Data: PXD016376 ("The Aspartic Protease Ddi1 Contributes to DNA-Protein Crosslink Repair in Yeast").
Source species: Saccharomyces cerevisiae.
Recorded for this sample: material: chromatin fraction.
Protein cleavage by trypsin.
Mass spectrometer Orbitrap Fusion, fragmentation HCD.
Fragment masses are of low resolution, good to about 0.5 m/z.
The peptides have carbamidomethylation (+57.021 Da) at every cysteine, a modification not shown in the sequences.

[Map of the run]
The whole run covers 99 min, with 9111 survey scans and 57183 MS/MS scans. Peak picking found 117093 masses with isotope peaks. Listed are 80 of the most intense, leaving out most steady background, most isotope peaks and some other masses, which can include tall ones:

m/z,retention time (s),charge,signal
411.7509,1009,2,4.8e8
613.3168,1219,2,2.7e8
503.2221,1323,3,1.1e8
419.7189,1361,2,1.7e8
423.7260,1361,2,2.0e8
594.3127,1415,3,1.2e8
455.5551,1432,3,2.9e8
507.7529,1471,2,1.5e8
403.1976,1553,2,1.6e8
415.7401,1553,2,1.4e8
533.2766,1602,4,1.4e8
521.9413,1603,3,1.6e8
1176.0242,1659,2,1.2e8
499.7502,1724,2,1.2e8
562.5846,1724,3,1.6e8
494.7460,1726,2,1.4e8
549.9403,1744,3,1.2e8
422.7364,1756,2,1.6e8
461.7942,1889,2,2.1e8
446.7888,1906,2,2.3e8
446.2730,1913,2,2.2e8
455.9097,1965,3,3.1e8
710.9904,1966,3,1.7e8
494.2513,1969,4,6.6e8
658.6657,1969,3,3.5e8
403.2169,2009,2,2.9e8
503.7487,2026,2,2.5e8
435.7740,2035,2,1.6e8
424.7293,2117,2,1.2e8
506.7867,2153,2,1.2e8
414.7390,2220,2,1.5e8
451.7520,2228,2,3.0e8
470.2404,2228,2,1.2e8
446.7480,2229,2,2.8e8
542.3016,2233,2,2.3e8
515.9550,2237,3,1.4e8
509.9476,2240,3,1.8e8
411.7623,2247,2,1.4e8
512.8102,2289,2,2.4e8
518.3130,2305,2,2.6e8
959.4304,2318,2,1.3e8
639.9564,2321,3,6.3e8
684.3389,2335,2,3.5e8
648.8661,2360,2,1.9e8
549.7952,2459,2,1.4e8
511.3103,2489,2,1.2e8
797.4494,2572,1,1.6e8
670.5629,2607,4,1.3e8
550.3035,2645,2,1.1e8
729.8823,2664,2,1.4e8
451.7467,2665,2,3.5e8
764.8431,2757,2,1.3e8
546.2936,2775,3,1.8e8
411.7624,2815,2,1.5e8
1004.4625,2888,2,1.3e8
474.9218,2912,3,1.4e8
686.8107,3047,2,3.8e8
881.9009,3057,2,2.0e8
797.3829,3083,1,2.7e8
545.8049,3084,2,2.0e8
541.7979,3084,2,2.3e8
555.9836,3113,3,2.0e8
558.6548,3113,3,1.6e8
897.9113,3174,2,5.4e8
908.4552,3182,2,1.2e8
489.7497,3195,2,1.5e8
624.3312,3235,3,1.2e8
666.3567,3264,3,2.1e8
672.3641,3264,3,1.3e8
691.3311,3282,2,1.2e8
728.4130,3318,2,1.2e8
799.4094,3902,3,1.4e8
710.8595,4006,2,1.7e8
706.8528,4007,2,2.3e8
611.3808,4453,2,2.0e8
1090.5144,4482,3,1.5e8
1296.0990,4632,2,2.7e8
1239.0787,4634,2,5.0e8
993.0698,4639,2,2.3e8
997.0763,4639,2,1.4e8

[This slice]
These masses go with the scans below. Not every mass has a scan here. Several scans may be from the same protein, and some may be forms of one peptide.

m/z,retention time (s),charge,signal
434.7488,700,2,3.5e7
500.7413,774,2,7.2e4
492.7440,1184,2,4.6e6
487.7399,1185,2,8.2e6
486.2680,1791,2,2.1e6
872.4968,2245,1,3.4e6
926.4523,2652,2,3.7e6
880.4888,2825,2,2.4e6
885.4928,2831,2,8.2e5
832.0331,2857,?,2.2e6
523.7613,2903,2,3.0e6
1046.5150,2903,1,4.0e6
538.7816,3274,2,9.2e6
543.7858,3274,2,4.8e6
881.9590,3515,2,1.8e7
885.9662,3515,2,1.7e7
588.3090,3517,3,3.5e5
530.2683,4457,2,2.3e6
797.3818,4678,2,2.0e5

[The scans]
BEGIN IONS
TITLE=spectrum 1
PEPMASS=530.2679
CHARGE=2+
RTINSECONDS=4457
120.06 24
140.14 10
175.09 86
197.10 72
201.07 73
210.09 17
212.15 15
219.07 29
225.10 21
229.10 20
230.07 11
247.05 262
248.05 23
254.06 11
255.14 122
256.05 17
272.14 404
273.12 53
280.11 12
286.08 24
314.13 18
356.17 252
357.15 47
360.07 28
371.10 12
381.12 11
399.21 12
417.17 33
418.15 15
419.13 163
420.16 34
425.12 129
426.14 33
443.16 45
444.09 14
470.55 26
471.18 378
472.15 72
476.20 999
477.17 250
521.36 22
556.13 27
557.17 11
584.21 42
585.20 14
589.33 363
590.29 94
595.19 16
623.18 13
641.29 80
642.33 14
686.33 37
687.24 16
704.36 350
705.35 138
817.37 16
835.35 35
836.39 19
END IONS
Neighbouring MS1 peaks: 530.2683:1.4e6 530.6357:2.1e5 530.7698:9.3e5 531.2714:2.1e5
Sequence: (pyro)-QLMDLGFPR
Estimated confidence: almost certain
Peak labels:
175.09 y1 +R
272.14 y2 +P
419.13 y3 +F
476.20 y4 +G
589.33 y5 +L
704.36 y6 +D
835.35 y7 +M
225.10 b2 +(pyro)-QL
356.17 b3 +M
471.18 b4 +D
584.21 b5 +L
641.29 b6 +G
255.14 y2-NH3
686.33 y6-H2O
197.10 a2
443.16 a4
521.36 prec-H2O++
120.06 imm F
357.15 b3 isotope
420.16 y3 isotope
472.15 b4 isotope
477.17 y4 isotope
585.20 b5 isotope
590.29 y5 isotope
642.33 b6 isotope
687.24 y6-H2O isotope
705.35 y6 isotope
836.39 y7 isotope

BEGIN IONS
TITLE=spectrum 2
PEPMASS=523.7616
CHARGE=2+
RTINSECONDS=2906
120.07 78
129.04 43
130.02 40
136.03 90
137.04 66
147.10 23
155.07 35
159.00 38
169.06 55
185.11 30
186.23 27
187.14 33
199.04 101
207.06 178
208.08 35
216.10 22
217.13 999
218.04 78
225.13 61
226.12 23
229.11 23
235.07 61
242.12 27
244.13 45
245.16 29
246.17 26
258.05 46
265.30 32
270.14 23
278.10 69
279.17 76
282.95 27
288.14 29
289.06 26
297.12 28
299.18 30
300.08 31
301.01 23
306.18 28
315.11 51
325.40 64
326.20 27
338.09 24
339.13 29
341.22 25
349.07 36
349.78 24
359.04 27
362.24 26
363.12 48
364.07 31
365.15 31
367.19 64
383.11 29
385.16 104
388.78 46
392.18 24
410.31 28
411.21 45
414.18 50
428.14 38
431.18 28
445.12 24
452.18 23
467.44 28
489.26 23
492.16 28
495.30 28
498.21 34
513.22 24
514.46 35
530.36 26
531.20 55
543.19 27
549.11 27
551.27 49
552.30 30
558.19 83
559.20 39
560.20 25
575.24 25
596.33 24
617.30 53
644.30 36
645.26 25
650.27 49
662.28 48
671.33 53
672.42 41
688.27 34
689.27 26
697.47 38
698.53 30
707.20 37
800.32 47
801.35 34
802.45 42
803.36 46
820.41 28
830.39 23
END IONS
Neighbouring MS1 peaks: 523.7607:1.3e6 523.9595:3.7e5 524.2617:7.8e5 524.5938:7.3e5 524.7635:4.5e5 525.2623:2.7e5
Sequence: SFQEGLPAPT
Estimated confidence: almost certain
Peak labels:
217.13 y2 +PT
288.14 y3 +A
385.16 y4 +P
498.21 y5 +L
235.07 b2 +SF
363.12 b3 +Q
492.16 b4 +E
549.11 b5 +G
662.28 b6 +L
830.39 b8 +PA
199.04 y2-H2O
270.14 y3-H2O
367.19 y4-H2O
531.20 b5-H2O
644.30 b6-H2O
207.06 a2

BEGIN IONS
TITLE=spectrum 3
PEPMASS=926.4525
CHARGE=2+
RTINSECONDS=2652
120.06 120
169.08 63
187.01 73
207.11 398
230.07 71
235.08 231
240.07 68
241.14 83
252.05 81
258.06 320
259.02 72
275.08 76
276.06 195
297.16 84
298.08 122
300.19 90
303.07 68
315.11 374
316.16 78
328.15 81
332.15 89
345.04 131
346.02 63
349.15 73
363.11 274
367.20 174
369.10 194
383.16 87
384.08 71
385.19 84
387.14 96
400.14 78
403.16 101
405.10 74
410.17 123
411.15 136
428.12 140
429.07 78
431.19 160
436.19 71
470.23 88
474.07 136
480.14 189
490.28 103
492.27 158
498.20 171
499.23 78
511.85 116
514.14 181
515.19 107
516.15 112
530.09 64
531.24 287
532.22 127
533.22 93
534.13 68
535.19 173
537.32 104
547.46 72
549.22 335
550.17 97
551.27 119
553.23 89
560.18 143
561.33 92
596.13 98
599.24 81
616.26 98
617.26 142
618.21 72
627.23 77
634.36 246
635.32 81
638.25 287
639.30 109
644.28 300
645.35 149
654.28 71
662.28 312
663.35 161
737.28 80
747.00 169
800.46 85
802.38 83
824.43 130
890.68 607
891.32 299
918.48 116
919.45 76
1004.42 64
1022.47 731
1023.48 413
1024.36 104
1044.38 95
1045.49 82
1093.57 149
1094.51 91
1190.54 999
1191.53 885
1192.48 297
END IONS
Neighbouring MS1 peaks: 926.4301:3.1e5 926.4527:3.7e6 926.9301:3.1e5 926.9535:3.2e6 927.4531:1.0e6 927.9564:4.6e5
Compared with scan 2, the neutral mass is about 805.38 Da heavier. Shared peaks include that scan's b2, b3, b4, b5 and b6. Shifted by that mass: scan 2's y2 to 1022.47 (y10 here), y3 to 1093.57 (y11 here), y4 to 1190.54 (y12 here).
Sequence: SFQEGLPAPTSVTTSSDK
Estimated confidence: almost certain
Peak labels:
349.15 y3 +SDK
436.19 y4 +S
537.32 y5 +T
638.25 y6 +T
737.28 y7 +V
824.43 y8 +S
1022.47 y10 +PT
511.85 y10++
1093.57 y11 +A
547.46 y11++
1190.54 y12 +P
235.08 b2 +SF
363.11 b3 +Q
492.27 b4 +E
549.22 b5 +G
662.28 b6 +L
332.15 y3-NH3
1004.42 y10-H2O
345.04 b3-H2O
474.07 b4-H2O
531.24 b5-H2O
644.28 b6-H2O
207.11 a2
634.36 a6
802.38 a8
120.06 imm F
550.17 b5 isotope
639.30 y6 isotope
663.35 b6 isotope
1023.48 y10 isotope
1094.51 y11 isotope
1191.53 y12 isotope

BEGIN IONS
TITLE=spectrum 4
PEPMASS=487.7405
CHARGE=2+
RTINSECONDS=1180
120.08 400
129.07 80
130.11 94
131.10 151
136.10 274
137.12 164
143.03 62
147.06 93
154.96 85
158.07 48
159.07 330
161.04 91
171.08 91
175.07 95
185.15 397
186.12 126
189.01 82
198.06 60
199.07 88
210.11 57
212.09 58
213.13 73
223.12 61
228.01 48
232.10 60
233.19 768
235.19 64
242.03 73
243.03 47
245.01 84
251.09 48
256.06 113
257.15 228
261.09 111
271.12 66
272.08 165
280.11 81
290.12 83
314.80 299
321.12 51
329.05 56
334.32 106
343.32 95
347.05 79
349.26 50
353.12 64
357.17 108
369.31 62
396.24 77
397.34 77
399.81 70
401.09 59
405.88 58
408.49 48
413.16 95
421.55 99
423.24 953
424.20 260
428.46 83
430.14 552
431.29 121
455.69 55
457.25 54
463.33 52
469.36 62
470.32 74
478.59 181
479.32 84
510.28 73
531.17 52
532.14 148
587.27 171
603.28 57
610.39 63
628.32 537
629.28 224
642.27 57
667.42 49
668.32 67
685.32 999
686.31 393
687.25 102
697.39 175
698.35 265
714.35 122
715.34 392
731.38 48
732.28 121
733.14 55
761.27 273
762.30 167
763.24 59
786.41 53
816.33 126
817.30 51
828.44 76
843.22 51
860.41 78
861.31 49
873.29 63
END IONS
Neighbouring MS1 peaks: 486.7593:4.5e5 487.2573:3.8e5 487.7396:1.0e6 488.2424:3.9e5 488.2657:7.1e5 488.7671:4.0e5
Sequence: TGMGPTPTGR
Estimated confidence: almost certain
Peak labels:
175.07 y1 +R
232.10 y2 +G
430.14 y4 +PT
531.17 y5 +T
628.32 y6 +P
314.80 y6++
685.32 y7 +G
343.32 y7++
816.33 y8 +M
159.07 b2 +TG
290.12 b3 +M
347.05 b4 +G
642.27 b7 +PTP
158.07 y1-NH3
413.16 y4-NH3
610.39 y6-H2O
667.42 y7-H2O
668.32 y7-NH3
272.08 b3-H2O
329.05 b4-H2O
131.10 a2
478.59 prec-H2O++
431.29 y4 isotope
629.28 y6 isotope
686.31 y7 isotope
817.30 y8 isotope

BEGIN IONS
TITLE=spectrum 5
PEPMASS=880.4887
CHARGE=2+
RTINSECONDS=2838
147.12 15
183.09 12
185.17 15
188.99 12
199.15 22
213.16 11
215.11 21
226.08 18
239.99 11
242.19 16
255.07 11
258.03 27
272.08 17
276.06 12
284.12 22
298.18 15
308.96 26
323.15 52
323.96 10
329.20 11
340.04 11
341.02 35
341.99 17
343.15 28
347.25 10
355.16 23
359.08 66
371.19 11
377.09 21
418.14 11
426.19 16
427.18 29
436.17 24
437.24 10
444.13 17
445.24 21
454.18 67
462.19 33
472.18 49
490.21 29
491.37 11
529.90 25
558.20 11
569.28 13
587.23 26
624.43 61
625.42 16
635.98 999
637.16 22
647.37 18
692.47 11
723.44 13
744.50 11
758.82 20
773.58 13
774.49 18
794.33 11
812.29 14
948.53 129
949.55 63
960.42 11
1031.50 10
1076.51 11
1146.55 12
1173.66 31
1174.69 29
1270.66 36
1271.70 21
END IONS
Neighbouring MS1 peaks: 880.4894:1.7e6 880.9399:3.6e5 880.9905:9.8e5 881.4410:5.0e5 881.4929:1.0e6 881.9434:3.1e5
Sequence: TSSTLPPQPGAVPALAPR
Estimated confidence: almost certain
Peak labels:
343.15 y3 +APR
624.43 y6 +PAL
948.53 y10
1173.66 y12 +PQ
1270.66 y13 +P
635.98 y13++
377.09 b4
490.21 b5 +L
587.23 b6 +P
258.03 b3-H2O
359.08 b4-H2O
472.18 b5-H2O
462.19 a5
491.37 b5 isotope
625.42 y6 isotope
1174.69 y12 isotope
1271.70 y13 isotope

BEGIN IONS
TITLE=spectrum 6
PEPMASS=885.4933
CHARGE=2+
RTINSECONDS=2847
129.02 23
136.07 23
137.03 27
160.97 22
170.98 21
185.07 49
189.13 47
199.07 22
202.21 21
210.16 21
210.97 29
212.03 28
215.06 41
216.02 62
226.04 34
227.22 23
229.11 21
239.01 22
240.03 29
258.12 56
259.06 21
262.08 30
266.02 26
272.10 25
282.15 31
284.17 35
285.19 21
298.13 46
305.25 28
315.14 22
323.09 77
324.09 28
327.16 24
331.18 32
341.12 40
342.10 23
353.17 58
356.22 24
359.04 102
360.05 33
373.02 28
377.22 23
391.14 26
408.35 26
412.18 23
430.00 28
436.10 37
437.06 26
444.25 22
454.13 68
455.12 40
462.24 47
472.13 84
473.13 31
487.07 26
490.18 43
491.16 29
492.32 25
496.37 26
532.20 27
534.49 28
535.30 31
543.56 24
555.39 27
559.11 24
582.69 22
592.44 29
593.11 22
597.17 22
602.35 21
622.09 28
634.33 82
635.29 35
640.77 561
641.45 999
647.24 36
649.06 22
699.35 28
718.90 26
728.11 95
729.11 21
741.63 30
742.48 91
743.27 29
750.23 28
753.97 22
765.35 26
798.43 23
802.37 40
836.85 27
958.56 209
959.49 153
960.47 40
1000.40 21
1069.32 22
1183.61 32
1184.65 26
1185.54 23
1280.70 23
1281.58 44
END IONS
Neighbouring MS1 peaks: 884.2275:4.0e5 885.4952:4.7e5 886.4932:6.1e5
Against scan 5, the neutral mass is about 10.01 Da heavier. Shared peaks include that scan's b4 and b5. Shifted by that mass: scan 5's y3 to 353.17, y6 to 634.33, y10 to 958.56, y12 to 1183.61, y13 to 1280.70.
Sequence: TSSTLPPQPGAVPALAPR(+10)
Estimated confidence: almost certain
Peak labels:
185.07 y1 +R(+10)
282.15 y2 +P
353.17 y3 +A
634.33 y6 +PAL
958.56 y10
1183.61 y12 +PQ
1280.70 y13 +P
640.77 y13++
189.13 b2 +TS
377.22 b4 +ST
490.18 b5 +L
170.98 b2-H2O
258.12 b3-H2O
359.04 b4-H2O
472.13 b5-H2O
160.97 a2
462.24 a5
360.05 b4-H2O isotope
473.13 b5-H2O isotope
635.29 y6 isotope
959.49 y10 isotope
1184.65 y12 isotope

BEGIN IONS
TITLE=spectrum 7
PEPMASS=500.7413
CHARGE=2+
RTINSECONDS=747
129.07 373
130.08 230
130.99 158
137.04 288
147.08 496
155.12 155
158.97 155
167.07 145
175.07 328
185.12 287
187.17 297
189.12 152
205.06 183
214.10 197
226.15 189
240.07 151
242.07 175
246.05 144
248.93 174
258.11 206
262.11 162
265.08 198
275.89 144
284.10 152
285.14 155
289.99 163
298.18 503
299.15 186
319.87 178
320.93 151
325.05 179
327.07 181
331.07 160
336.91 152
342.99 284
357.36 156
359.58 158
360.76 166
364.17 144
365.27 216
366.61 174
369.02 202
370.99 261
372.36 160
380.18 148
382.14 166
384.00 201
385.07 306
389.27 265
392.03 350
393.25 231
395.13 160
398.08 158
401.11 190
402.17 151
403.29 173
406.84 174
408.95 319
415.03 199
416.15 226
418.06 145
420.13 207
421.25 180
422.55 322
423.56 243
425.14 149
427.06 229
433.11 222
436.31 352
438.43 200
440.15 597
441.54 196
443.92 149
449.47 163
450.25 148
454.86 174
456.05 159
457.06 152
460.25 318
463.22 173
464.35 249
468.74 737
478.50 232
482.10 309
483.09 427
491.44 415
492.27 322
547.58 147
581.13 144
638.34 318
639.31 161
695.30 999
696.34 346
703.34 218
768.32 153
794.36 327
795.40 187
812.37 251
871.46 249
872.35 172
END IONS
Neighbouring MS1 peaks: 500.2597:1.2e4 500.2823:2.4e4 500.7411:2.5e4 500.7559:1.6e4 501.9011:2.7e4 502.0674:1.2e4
Sequence: TGM(ox)GPTPTGR(+10)
Estimated confidence: almost certain
Peak labels:
185.12 y1 +R(+10)
242.07 y2 +G
342.99 y3 +T
440.15 y4 +P
638.34 y6 +PT
695.30 y7 +G
158.97 b2 +TG
460.25 b5 +M(ox)GP
167.07 y1-H2O
491.44 prec-H2O++
639.31 y6 isotope
696.34 y7 isotope

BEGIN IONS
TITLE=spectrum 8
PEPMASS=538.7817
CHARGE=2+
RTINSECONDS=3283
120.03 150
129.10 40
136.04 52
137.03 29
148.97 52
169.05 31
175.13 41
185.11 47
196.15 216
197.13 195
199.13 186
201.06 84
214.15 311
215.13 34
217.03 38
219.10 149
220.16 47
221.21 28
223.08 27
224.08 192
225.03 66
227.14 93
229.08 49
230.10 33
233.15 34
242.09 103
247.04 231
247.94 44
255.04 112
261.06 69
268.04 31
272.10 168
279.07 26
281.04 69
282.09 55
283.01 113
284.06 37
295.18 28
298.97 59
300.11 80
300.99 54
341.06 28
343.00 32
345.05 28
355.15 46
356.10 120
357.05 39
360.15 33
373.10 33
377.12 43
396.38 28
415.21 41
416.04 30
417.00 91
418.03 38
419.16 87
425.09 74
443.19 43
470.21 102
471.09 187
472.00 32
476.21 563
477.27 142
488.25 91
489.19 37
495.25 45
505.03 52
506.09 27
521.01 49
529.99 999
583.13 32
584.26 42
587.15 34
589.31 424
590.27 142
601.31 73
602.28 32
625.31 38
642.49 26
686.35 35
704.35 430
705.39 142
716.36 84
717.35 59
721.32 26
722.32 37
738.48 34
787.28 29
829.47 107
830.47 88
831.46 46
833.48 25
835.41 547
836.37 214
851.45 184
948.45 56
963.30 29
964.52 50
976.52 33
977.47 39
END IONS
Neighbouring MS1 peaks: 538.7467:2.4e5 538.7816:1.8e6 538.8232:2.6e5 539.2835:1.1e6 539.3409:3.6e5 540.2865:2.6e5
Relative to scan 1, this peptide measures about 17.03 Da heavier. Shared peaks include scan 1's y1, y2, y3, y4, y5, y6 and y7. Moved by the same mass: that scan's b2 to 242.09, b3 to 373.10, b4 to 488.25, b5 to 601.31.
Sequence: QLMDLGFPR
Estimated confidence: almost certain
Peak labels:
175.13 y1 +R
272.10 y2 +P
419.16 y3 +F
476.21 y4 +G
589.31 y5 +L
704.35 y6 +D
835.41 y7 +M
948.45 y8 +L
242.09 b2 +QL
373.10 b3 +M
488.25 b4 +D
601.31 b5 +L
255.04 y2-NH3
686.35 y6-H2O
224.08 b2-H2O
355.15 b3-H2O
356.10 b3-NH3
470.21 b4-H2O
471.09 b4-NH3
584.26 b5-NH3
787.28 b7-H2O
214.15 a2
529.99 prec-H2O++
120.03 imm F
357.05 b3-NH3 isotope
472.00 b4-NH3 isotope
477.27 y4 isotope
489.19 b4 isotope
590.27 y5 isotope
602.28 b5 isotope
705.39 y6 isotope
836.37 y7 isotope

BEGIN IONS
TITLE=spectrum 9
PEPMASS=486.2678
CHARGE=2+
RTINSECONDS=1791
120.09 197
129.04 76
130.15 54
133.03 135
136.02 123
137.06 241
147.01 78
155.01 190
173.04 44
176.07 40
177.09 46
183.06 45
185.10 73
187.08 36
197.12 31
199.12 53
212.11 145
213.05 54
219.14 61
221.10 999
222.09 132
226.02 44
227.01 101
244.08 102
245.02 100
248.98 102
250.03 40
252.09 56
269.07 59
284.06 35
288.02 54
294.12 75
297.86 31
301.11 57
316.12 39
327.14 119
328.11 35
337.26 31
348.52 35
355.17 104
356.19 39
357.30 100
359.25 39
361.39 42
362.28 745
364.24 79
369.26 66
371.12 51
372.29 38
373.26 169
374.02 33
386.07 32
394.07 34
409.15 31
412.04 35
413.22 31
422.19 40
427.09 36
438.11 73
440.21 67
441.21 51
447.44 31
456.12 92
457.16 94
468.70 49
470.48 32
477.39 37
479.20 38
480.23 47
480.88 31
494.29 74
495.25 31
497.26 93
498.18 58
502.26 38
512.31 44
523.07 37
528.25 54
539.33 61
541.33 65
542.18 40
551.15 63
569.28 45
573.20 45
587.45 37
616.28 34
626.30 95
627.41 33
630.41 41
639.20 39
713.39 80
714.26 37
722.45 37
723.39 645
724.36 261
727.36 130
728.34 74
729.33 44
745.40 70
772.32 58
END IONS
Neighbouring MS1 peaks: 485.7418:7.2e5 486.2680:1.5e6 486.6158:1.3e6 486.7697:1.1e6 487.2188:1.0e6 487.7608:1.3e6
Sequence: TFPEQTIK(+8)
Estimated confidence: almost certain
Peak labels:
155.01 y1 +K(+8)
369.26 y3 +TI
497.26 y4 +Q
626.30 y5 +E
723.39 y6 +P
362.28 y6++
248.98 b2 +TF
137.06 y1-H2O
480.23 y4-NH3
457.16 b4-H2O
221.10 a2
120.09 imm F
627.41 y5 isotope
724.36 y6 isotope

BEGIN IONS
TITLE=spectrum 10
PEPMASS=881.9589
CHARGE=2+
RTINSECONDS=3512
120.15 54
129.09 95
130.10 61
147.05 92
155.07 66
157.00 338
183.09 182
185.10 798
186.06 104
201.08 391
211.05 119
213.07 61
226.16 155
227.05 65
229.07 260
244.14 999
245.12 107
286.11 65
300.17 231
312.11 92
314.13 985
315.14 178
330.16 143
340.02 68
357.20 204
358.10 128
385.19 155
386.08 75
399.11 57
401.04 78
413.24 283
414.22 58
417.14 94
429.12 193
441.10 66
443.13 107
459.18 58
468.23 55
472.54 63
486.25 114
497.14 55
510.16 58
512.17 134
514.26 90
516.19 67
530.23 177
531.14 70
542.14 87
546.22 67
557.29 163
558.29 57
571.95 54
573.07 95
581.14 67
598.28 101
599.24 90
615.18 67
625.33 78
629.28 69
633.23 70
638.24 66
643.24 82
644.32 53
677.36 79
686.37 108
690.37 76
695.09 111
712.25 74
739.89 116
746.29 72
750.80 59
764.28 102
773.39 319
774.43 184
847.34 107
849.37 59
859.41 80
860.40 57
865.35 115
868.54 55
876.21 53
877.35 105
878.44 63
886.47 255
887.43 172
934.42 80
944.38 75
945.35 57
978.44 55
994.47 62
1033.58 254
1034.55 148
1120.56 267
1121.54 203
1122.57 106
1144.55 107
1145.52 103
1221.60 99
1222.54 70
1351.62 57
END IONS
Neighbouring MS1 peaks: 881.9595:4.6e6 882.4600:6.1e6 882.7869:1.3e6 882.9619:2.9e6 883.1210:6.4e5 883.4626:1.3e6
Sequence: IAEVETSFLSEAEIPK
Estimated confidence: almost certain
Peak labels:
147.05 y1 +K
244.14 y2 +P
357.20 y3 +I
486.25 y4 +E
557.29 y5 +A
686.37 y6 +E
773.39 y7 +S
886.47 y8 +L
1033.58 y9 +F
1120.56 y10 +S
1221.60 y11 +T
185.10 b2 +IA
314.13 b3 +E
413.24 b4 +V
542.14 b5 +E
643.24 b6 +T
877.35 b8 +SF
129.09 y1-H2O
226.16 y2-H2O
468.23 y4-H2O
868.54 y8-H2O
625.33 b6-H2O
712.25 b7-H2O
859.41 b8-H2O
157.00 a2
286.11 a3
385.19 a4
514.26 a5
849.37 a8
120.15 imm F
414.22 b4 isotope
558.29 y5 isotope
774.43 y7 isotope
860.40 b8-H2O isotope
878.44 b8 isotope
887.43 y8 isotope
1034.55 y9 isotope
1121.54 y10 isotope
1222.54 y11 isotope

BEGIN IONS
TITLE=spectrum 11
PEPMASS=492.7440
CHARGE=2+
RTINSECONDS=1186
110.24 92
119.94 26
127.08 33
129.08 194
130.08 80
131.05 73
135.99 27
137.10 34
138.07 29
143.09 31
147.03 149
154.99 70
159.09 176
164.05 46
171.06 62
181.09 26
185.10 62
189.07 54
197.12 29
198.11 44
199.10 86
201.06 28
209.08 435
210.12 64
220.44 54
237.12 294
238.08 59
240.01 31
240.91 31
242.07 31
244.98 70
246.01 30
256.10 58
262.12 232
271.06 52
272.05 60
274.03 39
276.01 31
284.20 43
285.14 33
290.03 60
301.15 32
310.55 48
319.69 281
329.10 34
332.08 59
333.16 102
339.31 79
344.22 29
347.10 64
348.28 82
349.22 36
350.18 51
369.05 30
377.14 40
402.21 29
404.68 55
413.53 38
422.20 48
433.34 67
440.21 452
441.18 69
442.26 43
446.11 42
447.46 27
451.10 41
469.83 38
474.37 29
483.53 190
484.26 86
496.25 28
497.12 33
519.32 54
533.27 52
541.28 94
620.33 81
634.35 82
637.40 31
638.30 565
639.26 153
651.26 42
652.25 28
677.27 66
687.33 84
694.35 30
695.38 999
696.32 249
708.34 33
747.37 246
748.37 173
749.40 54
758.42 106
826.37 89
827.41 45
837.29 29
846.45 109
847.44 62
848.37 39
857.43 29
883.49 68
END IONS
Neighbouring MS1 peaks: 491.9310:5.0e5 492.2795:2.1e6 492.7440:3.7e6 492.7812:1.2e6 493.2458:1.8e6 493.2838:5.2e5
Compared with scan 4, this peptide measures about 10.01 Da heavier. Recurring here: that scan's b2, b3 and b4. Moved by the same mass, divided by the ion's charge: that scan's y1 to 185.10, y4 to 440.21, y5 to 541.28, y6 to 638.30, y6++ to 319.69.
Sequence: TGMGPTPTGR(+10)
Estimated confidence: almost certain
Peak labels:
185.10 y1 +R(+10)
440.21 y4 +PTG
541.28 y5 +T
638.30 y6 +P
319.69 y6++
695.38 y7 +G
348.28 y7++
826.37 y8 +M
883.49 y9 +G
159.09 b2 +TG
290.03 b3 +M
347.10 b4 +G
422.20 y4-H2O
620.33 y6-H2O
272.05 b3-H2O
329.10 b4-H2O
262.12 a3
483.53 prec-H2O++
441.18 y4 isotope
639.26 y6 isotope
696.32 y7 isotope
827.41 y8 isotope

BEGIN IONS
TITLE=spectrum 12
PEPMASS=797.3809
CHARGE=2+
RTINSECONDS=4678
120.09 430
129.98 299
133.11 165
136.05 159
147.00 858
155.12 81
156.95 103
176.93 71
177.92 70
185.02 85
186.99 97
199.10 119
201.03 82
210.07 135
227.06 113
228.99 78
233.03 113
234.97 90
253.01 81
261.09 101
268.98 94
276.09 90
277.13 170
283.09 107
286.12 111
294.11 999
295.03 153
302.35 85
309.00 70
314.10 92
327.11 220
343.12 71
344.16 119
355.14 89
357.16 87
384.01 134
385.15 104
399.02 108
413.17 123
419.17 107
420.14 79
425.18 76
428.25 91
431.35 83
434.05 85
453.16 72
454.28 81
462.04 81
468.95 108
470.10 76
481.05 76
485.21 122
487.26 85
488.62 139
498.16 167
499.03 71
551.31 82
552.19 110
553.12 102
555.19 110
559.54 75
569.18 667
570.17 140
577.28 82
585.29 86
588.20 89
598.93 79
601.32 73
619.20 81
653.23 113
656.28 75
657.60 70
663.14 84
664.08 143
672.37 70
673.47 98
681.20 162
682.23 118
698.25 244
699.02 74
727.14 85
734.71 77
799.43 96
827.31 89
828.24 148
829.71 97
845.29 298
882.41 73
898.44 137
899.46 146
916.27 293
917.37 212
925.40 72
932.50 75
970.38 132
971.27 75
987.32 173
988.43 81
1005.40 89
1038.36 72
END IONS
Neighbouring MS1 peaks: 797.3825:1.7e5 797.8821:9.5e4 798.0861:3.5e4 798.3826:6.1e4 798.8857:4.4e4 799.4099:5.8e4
Sequence: (pyro)-QTNGNAEFAASLLFQ
Estimated confidence: almost certain
Peak labels:
147.00 y1 +Q
294.11 y2 +F
327.11 b3 +(pyro)-QTN
384.01 b4 +G
498.16 b5 +N
569.18 b6 +A
698.25 b7 +E
845.29 b8 +F
916.27 b9 +A
987.32 b10 +A
129.98 y1-NH3
276.09 y2-H2O
309.00 b3-H2O
481.05 b5-NH3
552.19 b6-NH3
681.20 b7-NH3
827.31 b8-H2O
828.24 b8-NH3
970.38 b10-NH3
185.02 a2
120.09 imm F
499.03 b5 isotope
570.17 b6 isotope
917.37 b9 isotope
971.27 b10-NH3 isotope
988.43 b10 isotope

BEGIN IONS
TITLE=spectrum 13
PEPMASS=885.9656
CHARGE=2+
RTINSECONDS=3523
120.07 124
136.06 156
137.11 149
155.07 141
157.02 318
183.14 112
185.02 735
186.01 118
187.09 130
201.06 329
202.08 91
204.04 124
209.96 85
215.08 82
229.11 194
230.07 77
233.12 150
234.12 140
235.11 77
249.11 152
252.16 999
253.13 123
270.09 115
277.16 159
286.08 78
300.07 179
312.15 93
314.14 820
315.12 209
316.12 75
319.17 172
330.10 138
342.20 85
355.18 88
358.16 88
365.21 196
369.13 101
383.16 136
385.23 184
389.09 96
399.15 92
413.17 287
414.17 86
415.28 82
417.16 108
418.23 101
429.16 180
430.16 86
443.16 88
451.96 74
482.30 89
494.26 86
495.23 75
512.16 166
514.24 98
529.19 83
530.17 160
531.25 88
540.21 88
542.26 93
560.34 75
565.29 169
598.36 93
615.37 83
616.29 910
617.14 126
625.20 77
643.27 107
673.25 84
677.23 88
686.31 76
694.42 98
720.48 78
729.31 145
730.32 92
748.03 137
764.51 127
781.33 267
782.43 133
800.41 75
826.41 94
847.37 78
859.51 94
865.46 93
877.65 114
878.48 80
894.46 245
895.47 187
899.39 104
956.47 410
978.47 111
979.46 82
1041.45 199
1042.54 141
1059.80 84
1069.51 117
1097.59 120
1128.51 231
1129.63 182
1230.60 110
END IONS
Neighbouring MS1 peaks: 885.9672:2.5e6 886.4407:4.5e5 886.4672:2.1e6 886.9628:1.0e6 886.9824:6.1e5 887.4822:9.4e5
Against scan 10, this peptide measures about 8.01 Da heavier. Recurring here: scan 10's b2, b3, b4, b5 and b6. Shifted by that mass: that scan's y1 to 155.07, y2 to 252.16, y3 to 365.21, y4 to 494.26, y5 to 565.29.
Sequence: IAEVETSFLSEAEIPK(+8)
Estimated confidence: almost certain
Peak labels:
155.07 y1 +K(+8)
252.16 y2 +P
365.21 y3 +I
494.26 y4 +E
565.29 y5 +A
694.42 y6 +E
781.33 y7 +S
894.46 y8 +L
1041.45 y9 +F
1128.51 y10 +S
729.31 y13++ +VET
185.02 b2 +IA
314.14 b3 +E
413.17 b4 +V
542.26 b5 +E
643.27 b6 +T
730.32 b7 +S
720.48 y13-H2O++
625.20 b6-H2O
157.02 a2
286.08 a3
385.23 a4
514.24 a5
615.37 y11++ or a6
120.07 imm F
414.17 b4 isotope
782.43 y7 isotope
1042.54 y9 isotope
1129.63 y10 isotope

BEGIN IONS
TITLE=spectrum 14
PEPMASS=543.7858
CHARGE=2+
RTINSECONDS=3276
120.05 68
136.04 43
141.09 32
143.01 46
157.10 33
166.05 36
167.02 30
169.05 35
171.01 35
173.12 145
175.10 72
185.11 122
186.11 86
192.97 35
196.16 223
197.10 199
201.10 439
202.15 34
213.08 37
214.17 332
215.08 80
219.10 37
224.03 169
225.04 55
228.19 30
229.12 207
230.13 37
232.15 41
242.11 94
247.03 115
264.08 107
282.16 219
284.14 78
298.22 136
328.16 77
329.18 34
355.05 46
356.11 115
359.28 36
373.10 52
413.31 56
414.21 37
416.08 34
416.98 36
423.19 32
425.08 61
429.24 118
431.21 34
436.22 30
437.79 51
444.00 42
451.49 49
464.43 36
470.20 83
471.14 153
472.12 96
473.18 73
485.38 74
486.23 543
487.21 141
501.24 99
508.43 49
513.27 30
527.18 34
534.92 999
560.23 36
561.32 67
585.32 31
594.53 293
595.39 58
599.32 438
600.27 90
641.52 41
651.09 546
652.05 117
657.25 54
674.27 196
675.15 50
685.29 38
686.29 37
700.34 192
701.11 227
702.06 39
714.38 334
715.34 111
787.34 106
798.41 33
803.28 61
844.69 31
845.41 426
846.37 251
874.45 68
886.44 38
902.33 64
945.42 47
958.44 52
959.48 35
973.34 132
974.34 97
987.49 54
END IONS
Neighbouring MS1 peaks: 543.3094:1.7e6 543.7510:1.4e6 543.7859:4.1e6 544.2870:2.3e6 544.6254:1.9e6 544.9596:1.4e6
Compared with scan 8, the neutral mass is about 10.01 Da heavier. Shared peaks include that scan's b2 and b3. Moved by the same mass: scan 8's y1 to 185.11, y2 to 282.16, y3 to 429.24, y4 to 486.23, y5 to 599.32.
Sequence: QLMDLGFPR(+10)
Estimated confidence: almost certain
Peak labels:
185.11 y1 +R(+10)
282.16 y2 +P
429.24 y3 +F
486.23 y4 +G
599.32 y5 +L
714.38 y6 +D
845.41 y7 +M
958.44 y8 +L
242.11 b2 +QL
373.10 b3 +M
264.08 y2-H2O
224.03 b2-H2O
356.11 b3-NH3
470.20 b4-H2O
471.14 b4-NH3
787.34 b7-H2O
214.17 a2
874.45 a8
534.92 prec-H2O++
120.05 imm F
487.21 y4 isotope
600.27 y5 isotope
715.34 y6 isotope
846.37 y7 isotope
959.48 y8 isotope

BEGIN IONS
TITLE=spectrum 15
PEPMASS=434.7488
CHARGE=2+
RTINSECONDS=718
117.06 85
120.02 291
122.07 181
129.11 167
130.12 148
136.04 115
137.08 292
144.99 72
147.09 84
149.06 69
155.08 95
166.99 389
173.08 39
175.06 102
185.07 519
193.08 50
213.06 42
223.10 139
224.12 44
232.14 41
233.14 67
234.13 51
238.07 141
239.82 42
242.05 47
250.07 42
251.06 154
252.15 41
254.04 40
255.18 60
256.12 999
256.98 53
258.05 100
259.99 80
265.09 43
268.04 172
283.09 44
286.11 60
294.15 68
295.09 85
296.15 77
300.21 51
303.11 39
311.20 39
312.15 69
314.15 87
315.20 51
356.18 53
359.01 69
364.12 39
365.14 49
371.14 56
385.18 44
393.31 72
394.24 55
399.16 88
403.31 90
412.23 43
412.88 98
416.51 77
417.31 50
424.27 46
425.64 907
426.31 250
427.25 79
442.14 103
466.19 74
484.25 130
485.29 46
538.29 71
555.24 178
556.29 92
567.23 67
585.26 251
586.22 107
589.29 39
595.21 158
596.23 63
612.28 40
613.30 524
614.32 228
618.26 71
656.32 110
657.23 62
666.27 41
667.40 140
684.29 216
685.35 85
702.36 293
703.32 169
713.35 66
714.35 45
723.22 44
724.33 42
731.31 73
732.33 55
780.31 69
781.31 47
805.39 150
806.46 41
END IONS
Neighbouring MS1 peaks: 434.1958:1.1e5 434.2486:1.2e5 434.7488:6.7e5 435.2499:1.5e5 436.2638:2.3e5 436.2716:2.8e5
Sequence: R(+10)FIGEAR(+10)
Estimated confidence: almost certain
Peak labels:
185.07 y1 +R(+10)
256.12 y2 +A
385.18 y3 +E
442.14 y4 +G
555.24 y5 +I
702.36 y6 +F
314.15 b2 +R(+10)F
427.25 b3 +I
484.25 b4 +G
613.30 b5 +E
684.29 b6 +A
166.99 y1-H2O
238.07 y2-H2O
424.27 y4-H2O
538.29 y5-NH3
466.19 b4-H2O
595.21 b5-H2O
666.27 b6-H2O
667.40 b6-NH3
286.11 a2
399.16 a3
585.26 a5
656.32 a6
425.64 prec-H2O++
120.02 imm F
485.29 b4 isotope
614.32 b5 isotope
703.32 y6 isotope

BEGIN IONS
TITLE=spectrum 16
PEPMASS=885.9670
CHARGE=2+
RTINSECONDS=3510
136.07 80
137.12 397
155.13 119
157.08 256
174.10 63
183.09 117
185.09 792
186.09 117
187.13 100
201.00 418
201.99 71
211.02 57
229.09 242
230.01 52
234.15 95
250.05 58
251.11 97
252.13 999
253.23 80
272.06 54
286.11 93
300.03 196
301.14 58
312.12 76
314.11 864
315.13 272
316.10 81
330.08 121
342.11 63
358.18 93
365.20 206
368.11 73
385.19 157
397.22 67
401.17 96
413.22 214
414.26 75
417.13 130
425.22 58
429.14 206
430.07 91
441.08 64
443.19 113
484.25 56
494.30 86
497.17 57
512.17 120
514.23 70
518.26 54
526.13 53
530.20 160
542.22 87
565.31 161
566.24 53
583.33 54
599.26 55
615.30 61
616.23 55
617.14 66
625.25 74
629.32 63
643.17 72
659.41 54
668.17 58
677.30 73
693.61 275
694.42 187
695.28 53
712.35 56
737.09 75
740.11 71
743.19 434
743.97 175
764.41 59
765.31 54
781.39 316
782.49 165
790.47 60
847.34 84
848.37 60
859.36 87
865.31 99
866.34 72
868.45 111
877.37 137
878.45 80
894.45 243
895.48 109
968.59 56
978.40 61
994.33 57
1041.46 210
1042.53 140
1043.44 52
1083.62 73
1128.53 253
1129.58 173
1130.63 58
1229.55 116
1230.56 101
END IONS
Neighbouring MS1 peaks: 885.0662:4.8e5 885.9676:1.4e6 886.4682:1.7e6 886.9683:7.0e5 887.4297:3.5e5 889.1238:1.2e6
The same precursor as scan 13 and at about the same time. The peaks in common include scan 13's y2, y3, y4, y5, y7, y8, y9 and y10.
Sequence: IAEVETSFLSEAEIPK(+8)
Estimated confidence: almost certain
Peak labels:
155.13 y1 +K(+8)
252.13 y2 +P
365.20 y3 +I
494.30 y4 +E
565.31 y5 +A
781.39 y7 +SE
894.45 y8 +L
1041.46 y9 +F
1128.53 y10 +S
1229.55 y11 +T
185.09 b2 +IA
314.11 b3 +E
413.22 b4 +V
542.22 b5 +E
643.17 b6 +T
137.12 y1-H2O
234.15 y2-H2O
677.30 y6-NH3
764.41 y7-NH3
625.25 b6-H2O
712.35 b7-H2O
859.36 b8-H2O
157.08 a2
286.11 a3
385.19 a4
514.23 a5
414.26 b4 isotope
566.24 y5 isotope
782.49 y7 isotope
895.48 y8 isotope
1042.53 y9 isotope
1129.58 y10 isotope
1230.56 y11 isotope

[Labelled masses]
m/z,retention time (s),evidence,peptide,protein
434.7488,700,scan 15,R(+10)FIGEAR(+10),DDI1
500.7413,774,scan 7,TGM(ox)GPTPTGR(+10),DDI1
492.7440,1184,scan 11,TGMGPTPTGR(+10),DDI1
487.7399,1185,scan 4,TGMGPTPTGR,DDI1
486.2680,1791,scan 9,TFPEQTIK(+8),DDI1
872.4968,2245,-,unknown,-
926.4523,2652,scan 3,SFQEGLPAPTSVTTSSDK,DDI1
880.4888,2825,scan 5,TSSTLPPQPGAVPALAPR,DDI1
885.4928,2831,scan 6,TSSTLPPQPGAVPALAPR(+10),DDI1
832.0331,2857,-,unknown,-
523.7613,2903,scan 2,SFQEGLPAPT,DDI1
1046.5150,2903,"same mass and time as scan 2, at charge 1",SFQEGLPAPT,DDI1
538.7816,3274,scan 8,QLMDLGFPR,DDI1
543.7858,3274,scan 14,QLMDLGFPR(+10),DDI1
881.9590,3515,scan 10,IAEVETSFLSEAEIPK,DDI1
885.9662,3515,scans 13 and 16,IAEVETSFLSEAEIPK(+8),DDI1
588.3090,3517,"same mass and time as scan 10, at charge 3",IAEVETSFLSEAEIPK,DDI1
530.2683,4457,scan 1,(pyro)-QLMDLGFPR,DDI1
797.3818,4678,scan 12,(pyro)-QTNGNAEFAASLLFQ,DDI1

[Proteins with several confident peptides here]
- Scans 1, 2, 3, 4, 5, 6, 7, 8, 9, 10, 11, 12, 13, 14, 15 and 16: 9 peptides of DNA damage-inducible protein 1 (DDI1, P40087). These scans cover residues 245-251, 310-343, 350-377, 389-405 and 414-428 of its 428 residues.